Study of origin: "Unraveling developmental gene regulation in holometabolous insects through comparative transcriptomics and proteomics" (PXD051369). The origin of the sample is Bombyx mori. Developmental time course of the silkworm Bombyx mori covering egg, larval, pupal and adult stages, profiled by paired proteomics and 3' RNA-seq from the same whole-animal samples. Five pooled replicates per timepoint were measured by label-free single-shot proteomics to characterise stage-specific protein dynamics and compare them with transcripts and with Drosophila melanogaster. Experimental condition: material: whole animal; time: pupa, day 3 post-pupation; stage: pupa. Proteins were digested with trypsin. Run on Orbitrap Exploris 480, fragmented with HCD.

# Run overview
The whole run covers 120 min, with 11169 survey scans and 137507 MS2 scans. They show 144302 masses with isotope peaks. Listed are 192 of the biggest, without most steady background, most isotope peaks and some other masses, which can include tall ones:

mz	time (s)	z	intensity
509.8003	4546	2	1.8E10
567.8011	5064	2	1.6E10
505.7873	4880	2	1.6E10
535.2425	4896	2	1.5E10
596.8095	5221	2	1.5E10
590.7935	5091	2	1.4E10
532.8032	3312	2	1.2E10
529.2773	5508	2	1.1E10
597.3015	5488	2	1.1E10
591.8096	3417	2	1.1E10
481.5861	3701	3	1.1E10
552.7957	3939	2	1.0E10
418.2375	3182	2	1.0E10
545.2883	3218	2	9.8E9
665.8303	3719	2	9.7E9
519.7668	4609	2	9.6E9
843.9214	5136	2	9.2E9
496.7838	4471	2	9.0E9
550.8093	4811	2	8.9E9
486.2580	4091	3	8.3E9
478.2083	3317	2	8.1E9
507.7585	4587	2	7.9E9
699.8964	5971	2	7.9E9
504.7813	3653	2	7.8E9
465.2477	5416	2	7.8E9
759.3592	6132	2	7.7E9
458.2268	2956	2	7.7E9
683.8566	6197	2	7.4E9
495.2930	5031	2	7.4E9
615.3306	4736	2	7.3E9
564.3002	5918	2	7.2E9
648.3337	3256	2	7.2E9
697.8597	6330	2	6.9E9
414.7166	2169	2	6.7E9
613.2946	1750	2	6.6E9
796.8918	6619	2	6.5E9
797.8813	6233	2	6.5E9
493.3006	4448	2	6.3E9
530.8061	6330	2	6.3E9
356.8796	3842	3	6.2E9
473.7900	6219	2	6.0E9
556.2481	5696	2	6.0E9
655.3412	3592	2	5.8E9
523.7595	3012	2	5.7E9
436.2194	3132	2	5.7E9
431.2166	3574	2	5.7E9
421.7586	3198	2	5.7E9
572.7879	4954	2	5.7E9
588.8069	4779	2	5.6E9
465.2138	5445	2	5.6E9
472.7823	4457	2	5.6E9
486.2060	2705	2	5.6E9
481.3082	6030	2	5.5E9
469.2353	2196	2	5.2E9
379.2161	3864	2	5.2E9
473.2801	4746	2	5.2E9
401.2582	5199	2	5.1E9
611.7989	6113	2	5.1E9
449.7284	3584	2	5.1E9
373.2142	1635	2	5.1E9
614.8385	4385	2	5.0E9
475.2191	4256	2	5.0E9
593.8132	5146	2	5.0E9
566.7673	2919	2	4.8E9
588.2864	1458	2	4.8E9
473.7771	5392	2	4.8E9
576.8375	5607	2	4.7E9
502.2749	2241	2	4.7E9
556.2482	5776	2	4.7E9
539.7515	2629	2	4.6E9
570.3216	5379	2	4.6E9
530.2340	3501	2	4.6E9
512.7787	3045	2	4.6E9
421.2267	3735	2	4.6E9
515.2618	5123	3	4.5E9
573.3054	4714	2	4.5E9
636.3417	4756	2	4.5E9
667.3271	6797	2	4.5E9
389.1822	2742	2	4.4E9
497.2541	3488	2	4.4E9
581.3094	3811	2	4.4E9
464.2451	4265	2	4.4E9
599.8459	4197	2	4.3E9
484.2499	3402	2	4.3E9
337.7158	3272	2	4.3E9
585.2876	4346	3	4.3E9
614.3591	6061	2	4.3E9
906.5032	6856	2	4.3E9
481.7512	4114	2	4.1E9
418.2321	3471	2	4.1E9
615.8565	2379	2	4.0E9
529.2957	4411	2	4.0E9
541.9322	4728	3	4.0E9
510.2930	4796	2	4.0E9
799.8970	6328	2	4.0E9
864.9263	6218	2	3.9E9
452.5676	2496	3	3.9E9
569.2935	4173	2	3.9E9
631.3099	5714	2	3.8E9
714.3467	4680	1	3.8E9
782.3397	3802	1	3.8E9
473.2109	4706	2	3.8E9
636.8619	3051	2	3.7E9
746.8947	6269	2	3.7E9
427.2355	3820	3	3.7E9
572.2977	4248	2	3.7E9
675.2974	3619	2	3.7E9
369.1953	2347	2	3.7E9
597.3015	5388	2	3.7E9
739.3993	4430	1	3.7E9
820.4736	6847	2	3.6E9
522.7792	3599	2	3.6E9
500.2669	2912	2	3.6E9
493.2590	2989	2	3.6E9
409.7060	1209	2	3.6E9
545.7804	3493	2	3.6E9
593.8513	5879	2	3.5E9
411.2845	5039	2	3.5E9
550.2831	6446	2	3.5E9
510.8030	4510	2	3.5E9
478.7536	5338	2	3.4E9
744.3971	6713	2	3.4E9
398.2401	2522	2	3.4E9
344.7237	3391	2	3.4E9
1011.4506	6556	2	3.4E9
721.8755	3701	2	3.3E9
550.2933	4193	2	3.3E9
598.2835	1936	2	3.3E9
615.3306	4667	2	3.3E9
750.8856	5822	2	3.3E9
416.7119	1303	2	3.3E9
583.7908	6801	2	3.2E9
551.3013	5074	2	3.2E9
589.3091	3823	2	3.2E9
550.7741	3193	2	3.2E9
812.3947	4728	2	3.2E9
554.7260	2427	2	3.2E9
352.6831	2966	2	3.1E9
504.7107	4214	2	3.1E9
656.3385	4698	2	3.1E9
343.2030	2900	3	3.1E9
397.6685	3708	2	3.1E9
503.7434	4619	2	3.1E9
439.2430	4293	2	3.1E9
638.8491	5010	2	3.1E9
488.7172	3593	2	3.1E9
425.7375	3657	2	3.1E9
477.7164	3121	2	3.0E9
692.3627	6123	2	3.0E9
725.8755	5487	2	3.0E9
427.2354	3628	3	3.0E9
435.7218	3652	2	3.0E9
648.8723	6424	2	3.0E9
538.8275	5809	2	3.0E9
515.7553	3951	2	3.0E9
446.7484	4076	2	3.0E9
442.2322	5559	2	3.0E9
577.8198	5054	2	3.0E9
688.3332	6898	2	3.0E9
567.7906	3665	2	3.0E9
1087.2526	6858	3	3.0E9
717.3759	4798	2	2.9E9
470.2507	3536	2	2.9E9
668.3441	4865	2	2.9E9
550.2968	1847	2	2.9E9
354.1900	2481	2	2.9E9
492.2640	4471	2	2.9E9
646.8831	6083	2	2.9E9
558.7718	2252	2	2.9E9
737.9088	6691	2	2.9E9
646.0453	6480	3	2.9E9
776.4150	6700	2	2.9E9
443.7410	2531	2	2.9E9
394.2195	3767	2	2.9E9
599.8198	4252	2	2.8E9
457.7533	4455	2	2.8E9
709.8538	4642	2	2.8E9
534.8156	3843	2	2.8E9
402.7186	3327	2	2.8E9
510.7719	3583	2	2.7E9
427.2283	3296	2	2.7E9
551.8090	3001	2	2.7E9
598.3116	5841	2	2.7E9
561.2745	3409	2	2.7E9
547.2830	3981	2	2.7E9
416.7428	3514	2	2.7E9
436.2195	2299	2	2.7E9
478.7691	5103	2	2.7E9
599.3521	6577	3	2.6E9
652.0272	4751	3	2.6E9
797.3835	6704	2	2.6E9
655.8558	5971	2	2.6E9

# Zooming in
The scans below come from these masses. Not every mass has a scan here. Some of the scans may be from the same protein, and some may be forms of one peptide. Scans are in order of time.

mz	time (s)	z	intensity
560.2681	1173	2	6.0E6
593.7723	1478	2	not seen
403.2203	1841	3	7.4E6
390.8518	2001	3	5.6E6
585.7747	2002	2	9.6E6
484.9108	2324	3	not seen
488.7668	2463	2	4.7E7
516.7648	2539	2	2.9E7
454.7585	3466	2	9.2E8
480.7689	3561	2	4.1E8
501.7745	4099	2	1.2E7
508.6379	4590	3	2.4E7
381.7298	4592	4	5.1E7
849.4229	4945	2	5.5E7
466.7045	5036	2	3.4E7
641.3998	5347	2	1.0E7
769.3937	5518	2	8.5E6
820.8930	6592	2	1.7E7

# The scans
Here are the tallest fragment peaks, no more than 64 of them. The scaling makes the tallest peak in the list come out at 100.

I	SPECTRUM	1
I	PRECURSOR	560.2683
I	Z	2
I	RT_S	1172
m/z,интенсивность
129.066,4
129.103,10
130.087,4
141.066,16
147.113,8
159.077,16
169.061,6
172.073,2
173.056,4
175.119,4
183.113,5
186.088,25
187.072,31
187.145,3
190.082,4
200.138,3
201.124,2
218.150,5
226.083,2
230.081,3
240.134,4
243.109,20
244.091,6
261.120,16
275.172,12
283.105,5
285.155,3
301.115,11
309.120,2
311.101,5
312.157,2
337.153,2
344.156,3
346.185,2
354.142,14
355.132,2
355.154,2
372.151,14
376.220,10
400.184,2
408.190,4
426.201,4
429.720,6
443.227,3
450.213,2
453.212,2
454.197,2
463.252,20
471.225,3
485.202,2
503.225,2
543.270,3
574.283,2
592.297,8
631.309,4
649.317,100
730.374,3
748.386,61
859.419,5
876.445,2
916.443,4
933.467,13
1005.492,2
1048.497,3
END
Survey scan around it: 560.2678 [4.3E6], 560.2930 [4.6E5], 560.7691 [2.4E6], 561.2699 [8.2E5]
Peak labels:
ion	m/z
y1 +K	147.11
y7	748.39
y9 +GA	876.45
y10 +G	933.47
b2 +GE	187.07
b3 +G	244.09
b4 +G	301.12
b5 +A	372.15
y1-H2O	129.10
y1-NH3	130.09
y7-H2O	730.37
y9-NH3	859.42
y9-H2O++	429.72
y10-NH3	916.44
b2-H2O	169.06
b3-H2O	226.08
b4-H2O	283.11
b5-H2O	354.14
a2	159.08
a5	344.16
internal-GGA	186.09
Interpretation: GEGGAEGTEKGK
Probability correct: 85%
Competing matches: something unlisted (prob. 15%)

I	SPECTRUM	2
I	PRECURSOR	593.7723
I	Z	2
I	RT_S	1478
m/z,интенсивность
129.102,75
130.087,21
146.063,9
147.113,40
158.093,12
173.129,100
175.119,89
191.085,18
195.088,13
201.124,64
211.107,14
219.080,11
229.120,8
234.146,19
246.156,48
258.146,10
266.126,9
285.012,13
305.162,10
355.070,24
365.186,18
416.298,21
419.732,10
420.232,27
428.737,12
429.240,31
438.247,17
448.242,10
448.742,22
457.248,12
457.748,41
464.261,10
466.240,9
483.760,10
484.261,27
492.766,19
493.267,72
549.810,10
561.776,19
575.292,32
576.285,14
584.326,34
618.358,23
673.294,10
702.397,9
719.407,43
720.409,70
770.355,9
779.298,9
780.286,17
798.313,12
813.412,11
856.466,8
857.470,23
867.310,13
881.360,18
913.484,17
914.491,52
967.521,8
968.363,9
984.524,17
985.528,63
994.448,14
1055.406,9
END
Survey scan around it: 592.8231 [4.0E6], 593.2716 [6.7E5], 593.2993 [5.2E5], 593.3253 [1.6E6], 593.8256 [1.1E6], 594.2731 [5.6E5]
Peak labels:
ion	m/z
y1 +R	175.12
y6	798.31
y1-NH3	158.09
y7-CH4SO	881.36
y8-CH4SO	994.45
Interpretation: KLM[+15.9949]NAYC[+57.0215]DR
Probability correct: 90%
Probable second peptide in the scan: SLAGHTSDLKR (2+), giving b2 201.12, y3 416.30, b5 466.24, y5 618.36, y6 719.41, y7 856.47, y8 913.48, y9 984.52

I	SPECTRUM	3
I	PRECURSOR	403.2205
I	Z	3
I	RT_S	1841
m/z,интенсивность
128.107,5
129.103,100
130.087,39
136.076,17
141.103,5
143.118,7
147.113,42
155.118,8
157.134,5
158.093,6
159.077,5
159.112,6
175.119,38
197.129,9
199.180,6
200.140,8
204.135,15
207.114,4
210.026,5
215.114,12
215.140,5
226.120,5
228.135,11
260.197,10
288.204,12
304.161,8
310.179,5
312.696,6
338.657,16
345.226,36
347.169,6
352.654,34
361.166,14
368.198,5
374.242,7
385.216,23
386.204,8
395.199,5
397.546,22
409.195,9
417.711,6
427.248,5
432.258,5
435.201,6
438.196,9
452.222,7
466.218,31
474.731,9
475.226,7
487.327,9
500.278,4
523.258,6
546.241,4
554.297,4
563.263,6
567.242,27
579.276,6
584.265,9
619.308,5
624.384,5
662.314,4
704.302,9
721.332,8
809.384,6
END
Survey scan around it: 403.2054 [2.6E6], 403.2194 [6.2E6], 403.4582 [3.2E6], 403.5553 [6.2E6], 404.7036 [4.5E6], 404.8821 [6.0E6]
Peak labels:
ion	m/z
y1 +K	147.11
y2 +L	260.20
y3 +N	374.24
y4 +I	487.33
y5 +H	624.38
y5++	312.70
b1 +[+26.0157]-K	155.12
b5	584.27
b6 +H	721.33
b6++	361.17
b7++ +I	417.71
b8++ +N	474.73
y1-H2O	129.10
y1-NH3	130.09
b4-NH3	438.20
b5-NH3	567.24
b6-NH3	704.30
b6-NH3++	352.65
b7-NH3++	409.20
b8-NH3++	466.22
parent-NH3+++	397.55
Interpretation: [+26.0157]-KGENEHINLK
Probability correct: 75%
Competing matches: something unlisted (prob. 25%)

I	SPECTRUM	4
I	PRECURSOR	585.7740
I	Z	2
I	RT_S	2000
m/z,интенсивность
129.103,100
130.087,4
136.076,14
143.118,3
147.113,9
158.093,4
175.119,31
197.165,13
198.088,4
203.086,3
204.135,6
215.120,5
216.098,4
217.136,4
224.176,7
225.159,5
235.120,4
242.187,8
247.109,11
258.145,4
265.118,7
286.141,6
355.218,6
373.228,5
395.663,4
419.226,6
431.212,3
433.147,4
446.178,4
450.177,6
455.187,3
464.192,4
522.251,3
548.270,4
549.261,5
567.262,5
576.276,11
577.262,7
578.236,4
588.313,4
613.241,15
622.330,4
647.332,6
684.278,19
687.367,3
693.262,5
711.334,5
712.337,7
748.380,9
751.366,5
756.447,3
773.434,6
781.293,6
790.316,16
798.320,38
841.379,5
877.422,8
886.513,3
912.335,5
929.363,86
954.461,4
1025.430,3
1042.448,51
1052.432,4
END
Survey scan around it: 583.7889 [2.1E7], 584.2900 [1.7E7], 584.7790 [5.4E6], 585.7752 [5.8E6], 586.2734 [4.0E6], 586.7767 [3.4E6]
Peak labels:
ion	m/z
y1 +R	175.12
y3 +C[+57.0215]D	450.18
y4 +Y	613.24
y5 +A	684.28
y6 +N	798.32
y7 +M	929.36
y8 +L	1042.45
b2 +KL	242.19
b3 +M	373.23
y1-NH3	158.09
y3-NH3	433.15
y6-NH3	781.29
y7-NH3	912.34
b2-H2O	224.18
b2-NH3	225.16
b3-H2O	355.22
parent-NH3++	577.26
imm(Y)	136.08
Interpretation: KLMNAYC[+57.0215]DR
Probability correct: 99%

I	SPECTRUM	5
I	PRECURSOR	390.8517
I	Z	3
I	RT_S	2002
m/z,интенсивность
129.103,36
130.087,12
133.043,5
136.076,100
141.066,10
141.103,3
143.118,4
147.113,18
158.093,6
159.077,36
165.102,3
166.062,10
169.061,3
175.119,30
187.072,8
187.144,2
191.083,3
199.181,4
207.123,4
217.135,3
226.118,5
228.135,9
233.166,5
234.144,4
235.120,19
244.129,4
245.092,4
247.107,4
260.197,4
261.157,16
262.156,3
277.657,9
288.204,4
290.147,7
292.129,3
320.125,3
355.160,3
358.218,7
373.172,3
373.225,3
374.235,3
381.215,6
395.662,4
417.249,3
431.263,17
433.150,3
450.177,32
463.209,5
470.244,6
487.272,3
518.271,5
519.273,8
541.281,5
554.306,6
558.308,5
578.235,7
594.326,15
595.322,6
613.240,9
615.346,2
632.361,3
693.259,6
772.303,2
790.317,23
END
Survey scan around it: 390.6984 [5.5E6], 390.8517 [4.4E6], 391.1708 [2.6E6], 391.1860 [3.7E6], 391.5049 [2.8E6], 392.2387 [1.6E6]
Same neutral mass as scan 4, at another charge and at about the same time. Recurring here: that scan's b3, y1, y3 and y4.
Peak labels:
ion	m/z
y1 +R	175.12
y2 +D	290.15
y3 +C[+57.0215]	450.18
y4 +Y	613.24
b3 +KLM	373.23
b4 +N	487.27
b5 +A	558.31
y1-NH3	158.09
y3-NH3	433.15
b4-NH3	470.24
b5-NH3	541.28
imm(C(cam))	133.04
imm(Y)	136.08
Interpretation: KLMNAYC[+57.0215]DR
Probability correct: 99%

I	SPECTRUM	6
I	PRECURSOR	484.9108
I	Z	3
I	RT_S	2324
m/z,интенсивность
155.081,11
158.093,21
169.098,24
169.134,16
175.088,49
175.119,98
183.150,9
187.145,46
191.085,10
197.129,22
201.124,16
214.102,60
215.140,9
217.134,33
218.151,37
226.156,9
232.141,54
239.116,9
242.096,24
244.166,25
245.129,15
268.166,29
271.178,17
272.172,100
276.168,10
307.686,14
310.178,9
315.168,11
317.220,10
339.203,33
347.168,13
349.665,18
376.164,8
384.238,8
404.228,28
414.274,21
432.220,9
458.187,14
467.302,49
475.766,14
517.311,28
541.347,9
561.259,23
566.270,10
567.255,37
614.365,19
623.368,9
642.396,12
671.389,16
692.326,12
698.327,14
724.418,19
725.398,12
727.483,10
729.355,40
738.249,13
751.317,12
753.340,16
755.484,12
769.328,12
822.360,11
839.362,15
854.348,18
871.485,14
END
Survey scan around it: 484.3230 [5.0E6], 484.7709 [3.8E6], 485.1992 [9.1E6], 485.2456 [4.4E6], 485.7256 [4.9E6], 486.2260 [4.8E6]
Peak labels: none made
Interpretation: unidentified

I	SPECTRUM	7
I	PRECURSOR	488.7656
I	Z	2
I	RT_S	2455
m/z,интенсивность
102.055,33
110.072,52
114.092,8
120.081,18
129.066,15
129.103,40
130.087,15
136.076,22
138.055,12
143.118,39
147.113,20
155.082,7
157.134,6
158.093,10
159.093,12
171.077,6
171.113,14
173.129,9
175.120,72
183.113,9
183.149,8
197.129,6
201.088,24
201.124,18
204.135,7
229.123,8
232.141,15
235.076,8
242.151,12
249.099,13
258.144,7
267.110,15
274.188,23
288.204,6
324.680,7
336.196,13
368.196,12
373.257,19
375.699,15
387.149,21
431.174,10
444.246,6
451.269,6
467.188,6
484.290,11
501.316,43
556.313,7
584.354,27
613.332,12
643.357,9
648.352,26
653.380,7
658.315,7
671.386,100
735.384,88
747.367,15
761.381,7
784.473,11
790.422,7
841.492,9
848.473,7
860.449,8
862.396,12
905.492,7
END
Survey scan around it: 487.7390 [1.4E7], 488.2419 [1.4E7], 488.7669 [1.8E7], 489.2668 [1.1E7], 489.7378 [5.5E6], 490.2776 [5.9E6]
Peak labels:
ion	m/z
y1 +R	175.12
y2 +V	274.19
y3 +V	373.26
y4 +Q	501.32
y5 +M[+15.9949]	648.35
y5++	324.68
y6 +S	735.38
y6++	368.20
y7 +L	848.47
y8 +G	905.49
b2 +AG	129.07
b3 +L	242.15
y1-NH3	158.09
y4-NH3	484.29
y5-CH4SO	584.35
y6-CH4SO	671.39
y6-CH4SO++	336.20
y7-CH4SO	784.47
y8-CH4SO	841.49
y8-H2O++	444.25
internal-GLS	258.14
Interpretation: AGLSM[+15.9949]QVVR
Probability correct: 99%

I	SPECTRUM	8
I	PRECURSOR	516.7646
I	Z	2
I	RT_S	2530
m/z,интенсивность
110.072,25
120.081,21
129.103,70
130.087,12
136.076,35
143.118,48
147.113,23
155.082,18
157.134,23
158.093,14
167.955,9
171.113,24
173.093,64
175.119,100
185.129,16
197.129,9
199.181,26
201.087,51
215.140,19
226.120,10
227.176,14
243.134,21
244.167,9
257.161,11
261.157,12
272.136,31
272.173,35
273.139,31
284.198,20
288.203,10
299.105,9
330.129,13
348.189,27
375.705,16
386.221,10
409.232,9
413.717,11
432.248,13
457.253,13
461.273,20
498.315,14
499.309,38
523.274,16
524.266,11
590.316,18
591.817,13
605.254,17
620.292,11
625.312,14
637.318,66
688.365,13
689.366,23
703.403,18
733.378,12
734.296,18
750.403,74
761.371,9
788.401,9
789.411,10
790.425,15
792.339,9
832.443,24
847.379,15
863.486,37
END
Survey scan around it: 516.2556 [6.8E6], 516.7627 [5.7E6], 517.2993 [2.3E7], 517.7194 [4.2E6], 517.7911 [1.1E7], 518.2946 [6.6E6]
Peak labels:
ion	m/z
y1 +K	147.11
y2 +N	261.16
y3 +S	348.19
y4 +I	461.27
y5 +E	590.32
y6 +L	703.40
y7 +E	832.44
b2 +AE	201.09
b3 +E	330.13
y1-H2O	129.10
y1-NH3	130.09
a2	173.09
Interpretation: AEELEISNK
Probability correct: 99%
Probable second peptide in the scan: GLLLNNHPR (2+), giving b2 171.11, y1 175.12, y2 272.17, b3 284.20, y3 409.23, y4 523.27, y5 637.32, y6 750.40, y7 863.49

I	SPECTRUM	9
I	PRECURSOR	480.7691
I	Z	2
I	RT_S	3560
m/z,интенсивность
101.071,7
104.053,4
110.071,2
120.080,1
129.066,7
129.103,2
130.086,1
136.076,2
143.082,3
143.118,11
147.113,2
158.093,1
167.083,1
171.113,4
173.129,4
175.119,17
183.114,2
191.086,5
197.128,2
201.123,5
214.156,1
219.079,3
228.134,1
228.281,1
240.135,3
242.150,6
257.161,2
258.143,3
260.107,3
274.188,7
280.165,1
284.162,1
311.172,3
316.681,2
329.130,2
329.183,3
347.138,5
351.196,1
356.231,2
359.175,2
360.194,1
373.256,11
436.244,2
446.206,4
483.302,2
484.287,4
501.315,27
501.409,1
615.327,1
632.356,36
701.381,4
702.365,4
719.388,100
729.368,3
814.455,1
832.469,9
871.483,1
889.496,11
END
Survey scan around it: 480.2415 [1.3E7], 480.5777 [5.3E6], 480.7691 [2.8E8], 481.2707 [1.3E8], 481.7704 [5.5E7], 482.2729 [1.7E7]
Relative to scan 7, this peptide measures about 15.99 Da lighter. Recurring here: scan 7's b2, b3, y1, y2, y3 and y4. Moved by the same mass, divided by the ion's charge: that scan's y5 to 632.36, y5++ to 316.68, y6 to 719.39, y6++ to 360.19, y7 to 832.47.
Peak labels:
ion	m/z
y1 +R	175.12
y2 +V	274.19
y3 +V	373.26
y4 +Q	501.32
y5 +M	632.36
y5++	316.68
y6 +S	719.39
y6++	360.19
y7 +L	832.47
y8 +G	889.50
b2 +AG	129.07
b3 +L	242.15
b4 +S	329.18
y1-NH3	158.09
y2-NH3	257.16
y3-NH3	356.23
y4-H2O	483.30
y4-NH3	484.29
y5-NH3	615.33
y6-H2O	701.38
y6-NH3	702.37
y6-H2O++	351.20
y7-H2O	814.46
y8-H2O	871.48
y8-H2O++	436.24
b4-H2O	311.17
a2	101.07
a3	214.16
internal-GL-CO	143.12
internal-GL	171.11
internal-LS-CO	173.13
internal-LS-H2O	183.11
internal-SM-CO	191.09
internal-LS	201.12
internal-SM	219.08
internal-QV	228.13
internal-GLS-H2O	240.14
internal-GLS	258.14
internal-MQ	260.11
internal-SMQ-H2O	329.13
internal-SMQ	347.14
internal-MQV	359.18
internal-SMQV	446.21
imm(M)	104.05
Interpretation: AGLSMQVVR
Probability correct: 99%

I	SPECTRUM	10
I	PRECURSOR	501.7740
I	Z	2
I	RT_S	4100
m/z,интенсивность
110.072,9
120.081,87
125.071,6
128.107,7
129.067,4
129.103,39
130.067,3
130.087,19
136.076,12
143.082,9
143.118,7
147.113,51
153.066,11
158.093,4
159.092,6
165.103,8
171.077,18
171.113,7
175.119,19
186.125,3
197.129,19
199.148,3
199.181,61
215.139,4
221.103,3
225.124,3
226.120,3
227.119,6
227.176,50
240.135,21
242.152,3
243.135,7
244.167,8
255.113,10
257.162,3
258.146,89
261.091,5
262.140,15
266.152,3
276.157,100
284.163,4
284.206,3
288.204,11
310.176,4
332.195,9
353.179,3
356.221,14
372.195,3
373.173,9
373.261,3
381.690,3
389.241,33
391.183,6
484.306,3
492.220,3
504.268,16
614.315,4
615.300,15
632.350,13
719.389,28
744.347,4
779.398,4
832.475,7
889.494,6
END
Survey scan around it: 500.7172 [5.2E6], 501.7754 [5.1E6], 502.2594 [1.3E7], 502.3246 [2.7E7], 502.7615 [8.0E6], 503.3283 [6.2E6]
Peak labels:
ion	m/z
y1 +R	175.12
y3 +VV	373.26
y6 +SMQ	719.39
y7 +L	832.48
y8 +G	889.49
b2 +[+42.0106]-AG	171.08
b3 +L	284.16
y1-NH3	158.09
y2-NH3	257.16
b2-H2O	153.07
b3-H2O	266.15
b4-H2O	353.18
a2	143.08
Interpretation: [+42.0106]-AGLSMQVVR
Probability correct: 35%
Competing matches: something unlisted (prob. 65%)

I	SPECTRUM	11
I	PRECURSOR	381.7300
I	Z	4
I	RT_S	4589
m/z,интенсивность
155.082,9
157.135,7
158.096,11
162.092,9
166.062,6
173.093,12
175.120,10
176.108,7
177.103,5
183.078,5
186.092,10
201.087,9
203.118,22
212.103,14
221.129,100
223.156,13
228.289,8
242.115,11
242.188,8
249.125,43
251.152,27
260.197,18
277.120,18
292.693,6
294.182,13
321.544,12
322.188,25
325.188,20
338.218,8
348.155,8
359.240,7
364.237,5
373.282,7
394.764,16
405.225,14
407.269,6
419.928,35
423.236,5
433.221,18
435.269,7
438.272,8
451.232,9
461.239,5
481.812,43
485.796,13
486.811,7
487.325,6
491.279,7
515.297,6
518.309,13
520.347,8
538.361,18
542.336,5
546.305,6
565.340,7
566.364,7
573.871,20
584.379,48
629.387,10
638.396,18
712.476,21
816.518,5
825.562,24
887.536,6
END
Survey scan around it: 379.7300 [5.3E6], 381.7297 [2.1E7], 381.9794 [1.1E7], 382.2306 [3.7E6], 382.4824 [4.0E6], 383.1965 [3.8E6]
Peak labels:
ion	m/z
y2 +LK	260.20
y3 +L	373.28
y4 +N	487.33
y5 +P	584.38
y5++	292.69
y6 +K	712.48
y7 +L	825.56
y8++ +H	481.81
y8+++	321.54
y9++ +L	538.36
y9+++	359.24
y10++ +A	573.87
y11++ +E	638.40
b2 +TF	249.13
y2-H2O	242.19
y11-H2O++	629.39
a2	221.13
internal-EA-CO	173.09
internal-EA-H2O	183.08
internal-EA	201.09
internal-PN	212.10
internal-LH-CO	223.16
internal-LH	251.15
internal-FE	277.12
internal-ALH	322.19
internal-PNL	325.19
internal-FEA	348.16
internal-LHL	364.24
internal-PNLL	438.27
internal-EALH	451.23
internal-FEAL	461.24
Interpretation: TFEALHLKPNLLK
Probability correct: 99%

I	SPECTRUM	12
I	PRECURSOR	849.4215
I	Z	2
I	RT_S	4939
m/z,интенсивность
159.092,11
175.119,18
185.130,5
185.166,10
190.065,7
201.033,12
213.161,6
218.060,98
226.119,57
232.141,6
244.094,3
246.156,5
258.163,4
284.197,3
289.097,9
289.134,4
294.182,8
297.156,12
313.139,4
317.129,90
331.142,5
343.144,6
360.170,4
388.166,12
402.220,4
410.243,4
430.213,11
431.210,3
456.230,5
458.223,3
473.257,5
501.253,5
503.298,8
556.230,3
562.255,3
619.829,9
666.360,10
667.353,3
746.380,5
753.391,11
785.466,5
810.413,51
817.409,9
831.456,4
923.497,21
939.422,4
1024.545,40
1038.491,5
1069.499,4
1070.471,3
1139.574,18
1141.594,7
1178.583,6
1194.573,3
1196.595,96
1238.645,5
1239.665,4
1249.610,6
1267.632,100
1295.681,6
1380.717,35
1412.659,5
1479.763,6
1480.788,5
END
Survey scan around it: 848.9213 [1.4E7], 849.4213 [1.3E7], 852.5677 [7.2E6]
Peak labels: none made
Interpretation: unknown

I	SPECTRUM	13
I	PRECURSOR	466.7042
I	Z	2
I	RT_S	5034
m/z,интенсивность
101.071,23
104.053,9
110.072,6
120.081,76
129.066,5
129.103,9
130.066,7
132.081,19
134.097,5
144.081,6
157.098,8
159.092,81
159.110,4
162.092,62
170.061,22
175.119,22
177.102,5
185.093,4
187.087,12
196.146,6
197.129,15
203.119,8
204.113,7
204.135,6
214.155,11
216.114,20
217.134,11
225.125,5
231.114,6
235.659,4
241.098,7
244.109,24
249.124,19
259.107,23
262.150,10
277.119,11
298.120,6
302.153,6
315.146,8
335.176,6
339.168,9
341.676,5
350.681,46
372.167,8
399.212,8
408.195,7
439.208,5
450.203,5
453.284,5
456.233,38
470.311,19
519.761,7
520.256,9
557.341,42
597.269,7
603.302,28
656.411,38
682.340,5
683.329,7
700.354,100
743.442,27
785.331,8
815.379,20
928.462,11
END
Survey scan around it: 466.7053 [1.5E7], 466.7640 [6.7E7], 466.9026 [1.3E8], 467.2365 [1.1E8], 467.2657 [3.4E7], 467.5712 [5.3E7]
Peak labels:
ion	m/z
y2 +GK	204.14
y3 +M	335.18
y4 +D	450.20
y5 +F	597.27
y7 +GM	785.33
y1-H2O	129.10
b2-H2O	187.09
a2	177.10
imm(M)	104.05
imm(F)	120.08
Interpretation: FGMFDMGK
Probability correct: 90%
Probable second peptide in the scan: VGWQIDPFGHSR (3+), giving b2 157.10, y1 175.12, y2 262.15, y3 399.21, y4 456.23, y5 603.30, y6 700.35, y7 815.38, y8 928.46

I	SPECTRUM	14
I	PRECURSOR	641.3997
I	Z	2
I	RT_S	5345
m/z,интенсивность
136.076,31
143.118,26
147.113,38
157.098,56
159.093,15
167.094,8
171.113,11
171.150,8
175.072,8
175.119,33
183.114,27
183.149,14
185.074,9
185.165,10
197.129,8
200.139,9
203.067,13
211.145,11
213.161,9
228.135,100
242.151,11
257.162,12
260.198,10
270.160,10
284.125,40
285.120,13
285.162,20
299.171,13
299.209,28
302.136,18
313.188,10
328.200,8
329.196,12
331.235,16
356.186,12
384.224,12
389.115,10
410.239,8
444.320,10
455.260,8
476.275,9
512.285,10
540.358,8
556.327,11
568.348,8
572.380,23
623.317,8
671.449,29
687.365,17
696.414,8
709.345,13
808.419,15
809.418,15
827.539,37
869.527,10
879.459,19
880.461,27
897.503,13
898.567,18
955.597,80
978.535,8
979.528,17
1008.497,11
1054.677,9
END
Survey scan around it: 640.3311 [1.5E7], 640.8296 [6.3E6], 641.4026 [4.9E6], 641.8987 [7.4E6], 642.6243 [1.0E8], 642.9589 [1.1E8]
Peak labels:
ion	m/z
y1 +K	147.11
y2 +L	260.20
y3 +A	331.24
y4 +I	444.32
y6 +GA	572.38
y7 +V	671.45
y9 +GV	827.54
y10 +A	898.57
y11 +G	955.60
b2 +VG	157.10
b3 +A	228.14
b5 +VG	384.22
b6 +A	455.26
b7 +G	512.29
a3	200.14
internal-AV-CO	143.12
internal-AV	171.11
internal-GAI	242.15
internal-AVGA	299.17
internal-GVVG	313.19
Interpretation: VGAVGAGVVGAIALK
Probability correct: 99%

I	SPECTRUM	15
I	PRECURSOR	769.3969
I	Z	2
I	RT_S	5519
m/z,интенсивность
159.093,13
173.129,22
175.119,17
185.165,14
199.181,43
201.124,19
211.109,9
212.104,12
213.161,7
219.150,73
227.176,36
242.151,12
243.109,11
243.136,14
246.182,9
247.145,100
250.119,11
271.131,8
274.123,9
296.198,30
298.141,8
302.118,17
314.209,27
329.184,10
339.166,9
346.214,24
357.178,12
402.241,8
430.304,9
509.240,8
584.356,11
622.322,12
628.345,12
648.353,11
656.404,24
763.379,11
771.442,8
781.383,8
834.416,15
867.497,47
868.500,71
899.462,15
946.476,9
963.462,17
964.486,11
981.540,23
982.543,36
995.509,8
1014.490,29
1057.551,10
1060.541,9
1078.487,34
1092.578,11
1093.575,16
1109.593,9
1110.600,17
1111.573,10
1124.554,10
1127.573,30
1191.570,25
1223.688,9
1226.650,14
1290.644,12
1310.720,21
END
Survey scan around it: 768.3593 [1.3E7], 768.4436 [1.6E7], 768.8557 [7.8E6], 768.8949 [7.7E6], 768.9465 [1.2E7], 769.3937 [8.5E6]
Peak labels:
ion	m/z
y1 +R	175.12
y5	648.35
y6 +D	763.38
y7 +A	834.42
y8 +E	963.46
y9 +D	1078.49
y10 +L	1191.57
y11 +V	1290.64
b2 +VF	247.15
b3 +V	346.21
y5-CH4SO	584.36
y8-CH4SO	899.46
y9-CH4SO	1014.49
y10-CH4SO	1127.57
y11-CH4SO	1226.65
a2	219.15
Interpretation: VFVLDEADVM[+15.9949]INR with an M+1 precursor
Probability correct: 99%

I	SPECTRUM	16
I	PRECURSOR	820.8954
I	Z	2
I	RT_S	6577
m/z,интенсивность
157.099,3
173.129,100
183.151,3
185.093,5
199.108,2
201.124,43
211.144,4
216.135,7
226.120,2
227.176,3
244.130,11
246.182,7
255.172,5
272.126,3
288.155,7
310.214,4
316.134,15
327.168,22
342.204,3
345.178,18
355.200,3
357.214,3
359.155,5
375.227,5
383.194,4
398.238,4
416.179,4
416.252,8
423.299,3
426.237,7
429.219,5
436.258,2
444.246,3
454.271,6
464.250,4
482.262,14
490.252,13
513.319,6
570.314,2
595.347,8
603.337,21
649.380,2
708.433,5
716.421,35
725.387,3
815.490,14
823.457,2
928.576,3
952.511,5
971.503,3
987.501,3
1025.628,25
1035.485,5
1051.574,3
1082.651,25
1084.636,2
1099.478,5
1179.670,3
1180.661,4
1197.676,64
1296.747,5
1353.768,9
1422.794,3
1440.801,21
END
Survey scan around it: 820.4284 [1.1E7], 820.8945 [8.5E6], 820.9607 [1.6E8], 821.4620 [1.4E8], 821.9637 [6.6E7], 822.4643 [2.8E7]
Peak labels: none made
Interpretation: no confident match

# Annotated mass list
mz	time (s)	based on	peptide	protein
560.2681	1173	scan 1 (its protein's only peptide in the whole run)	GEGGAEGTEKGK	Uncharacterized protein (A0A8R2M8U6) (rests on one peptide)
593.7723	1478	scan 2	KLM[+15.9949]NAYC[+57.0215]DR	Smt3
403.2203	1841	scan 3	[+26.0157]-KGENEHINLK (uncertain)	Smt3, if the peptide is right
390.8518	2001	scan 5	KLMNAYC[+57.0215]DR	Smt3
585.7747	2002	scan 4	KLMNAYC[+57.0215]DR	Smt3
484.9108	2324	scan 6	unassigned	-
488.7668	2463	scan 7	AGLSM[+15.9949]QVVR	Smt3
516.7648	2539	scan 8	AEELEISNK	RNA helicase (A0A8R2AN10)
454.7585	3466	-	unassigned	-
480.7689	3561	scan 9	AGLSMQVVR	Smt3
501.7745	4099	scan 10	[+42.0106]-AGLSMQVVR (only a guess)	Smt3, if the peptide is right
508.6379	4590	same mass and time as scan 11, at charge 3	TFEALHLKPNLLK	RNA helicase (A0A8R2AN10)
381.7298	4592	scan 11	TFEALHLKPNLLK	RNA helicase (A0A8R2AN10)
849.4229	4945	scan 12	unassigned	-
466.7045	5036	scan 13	FGMFDMGK	RNA helicase (A0A8R2AN10)
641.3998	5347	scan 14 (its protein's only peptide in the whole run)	VGAVGAGVVGAIALK	Cuticle protein (A0A8R2AJW7) (rests on one peptide)
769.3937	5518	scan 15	VFVLDEADVM[+15.9949]INR with an M+1 precursor	RNA helicase (A0A8R2AN10)
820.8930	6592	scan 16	unassigned	-

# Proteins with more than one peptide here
- Scans 2, 4, 5, 7 and 9: 2 peptides of Small ubiquitin-related modifier (Smt3, Q2VEW6). These scans cover residues 36-53 of its 91 residues. Scans 3 and 10 may belong here too.
- Scans 8, 11, 13 and 15: 4 peptides of RNA helicase (101746250, A0A8R2AN10). These scans cover residues 9-17, 79-91, 214-221 and 224-236 of its 465 residues.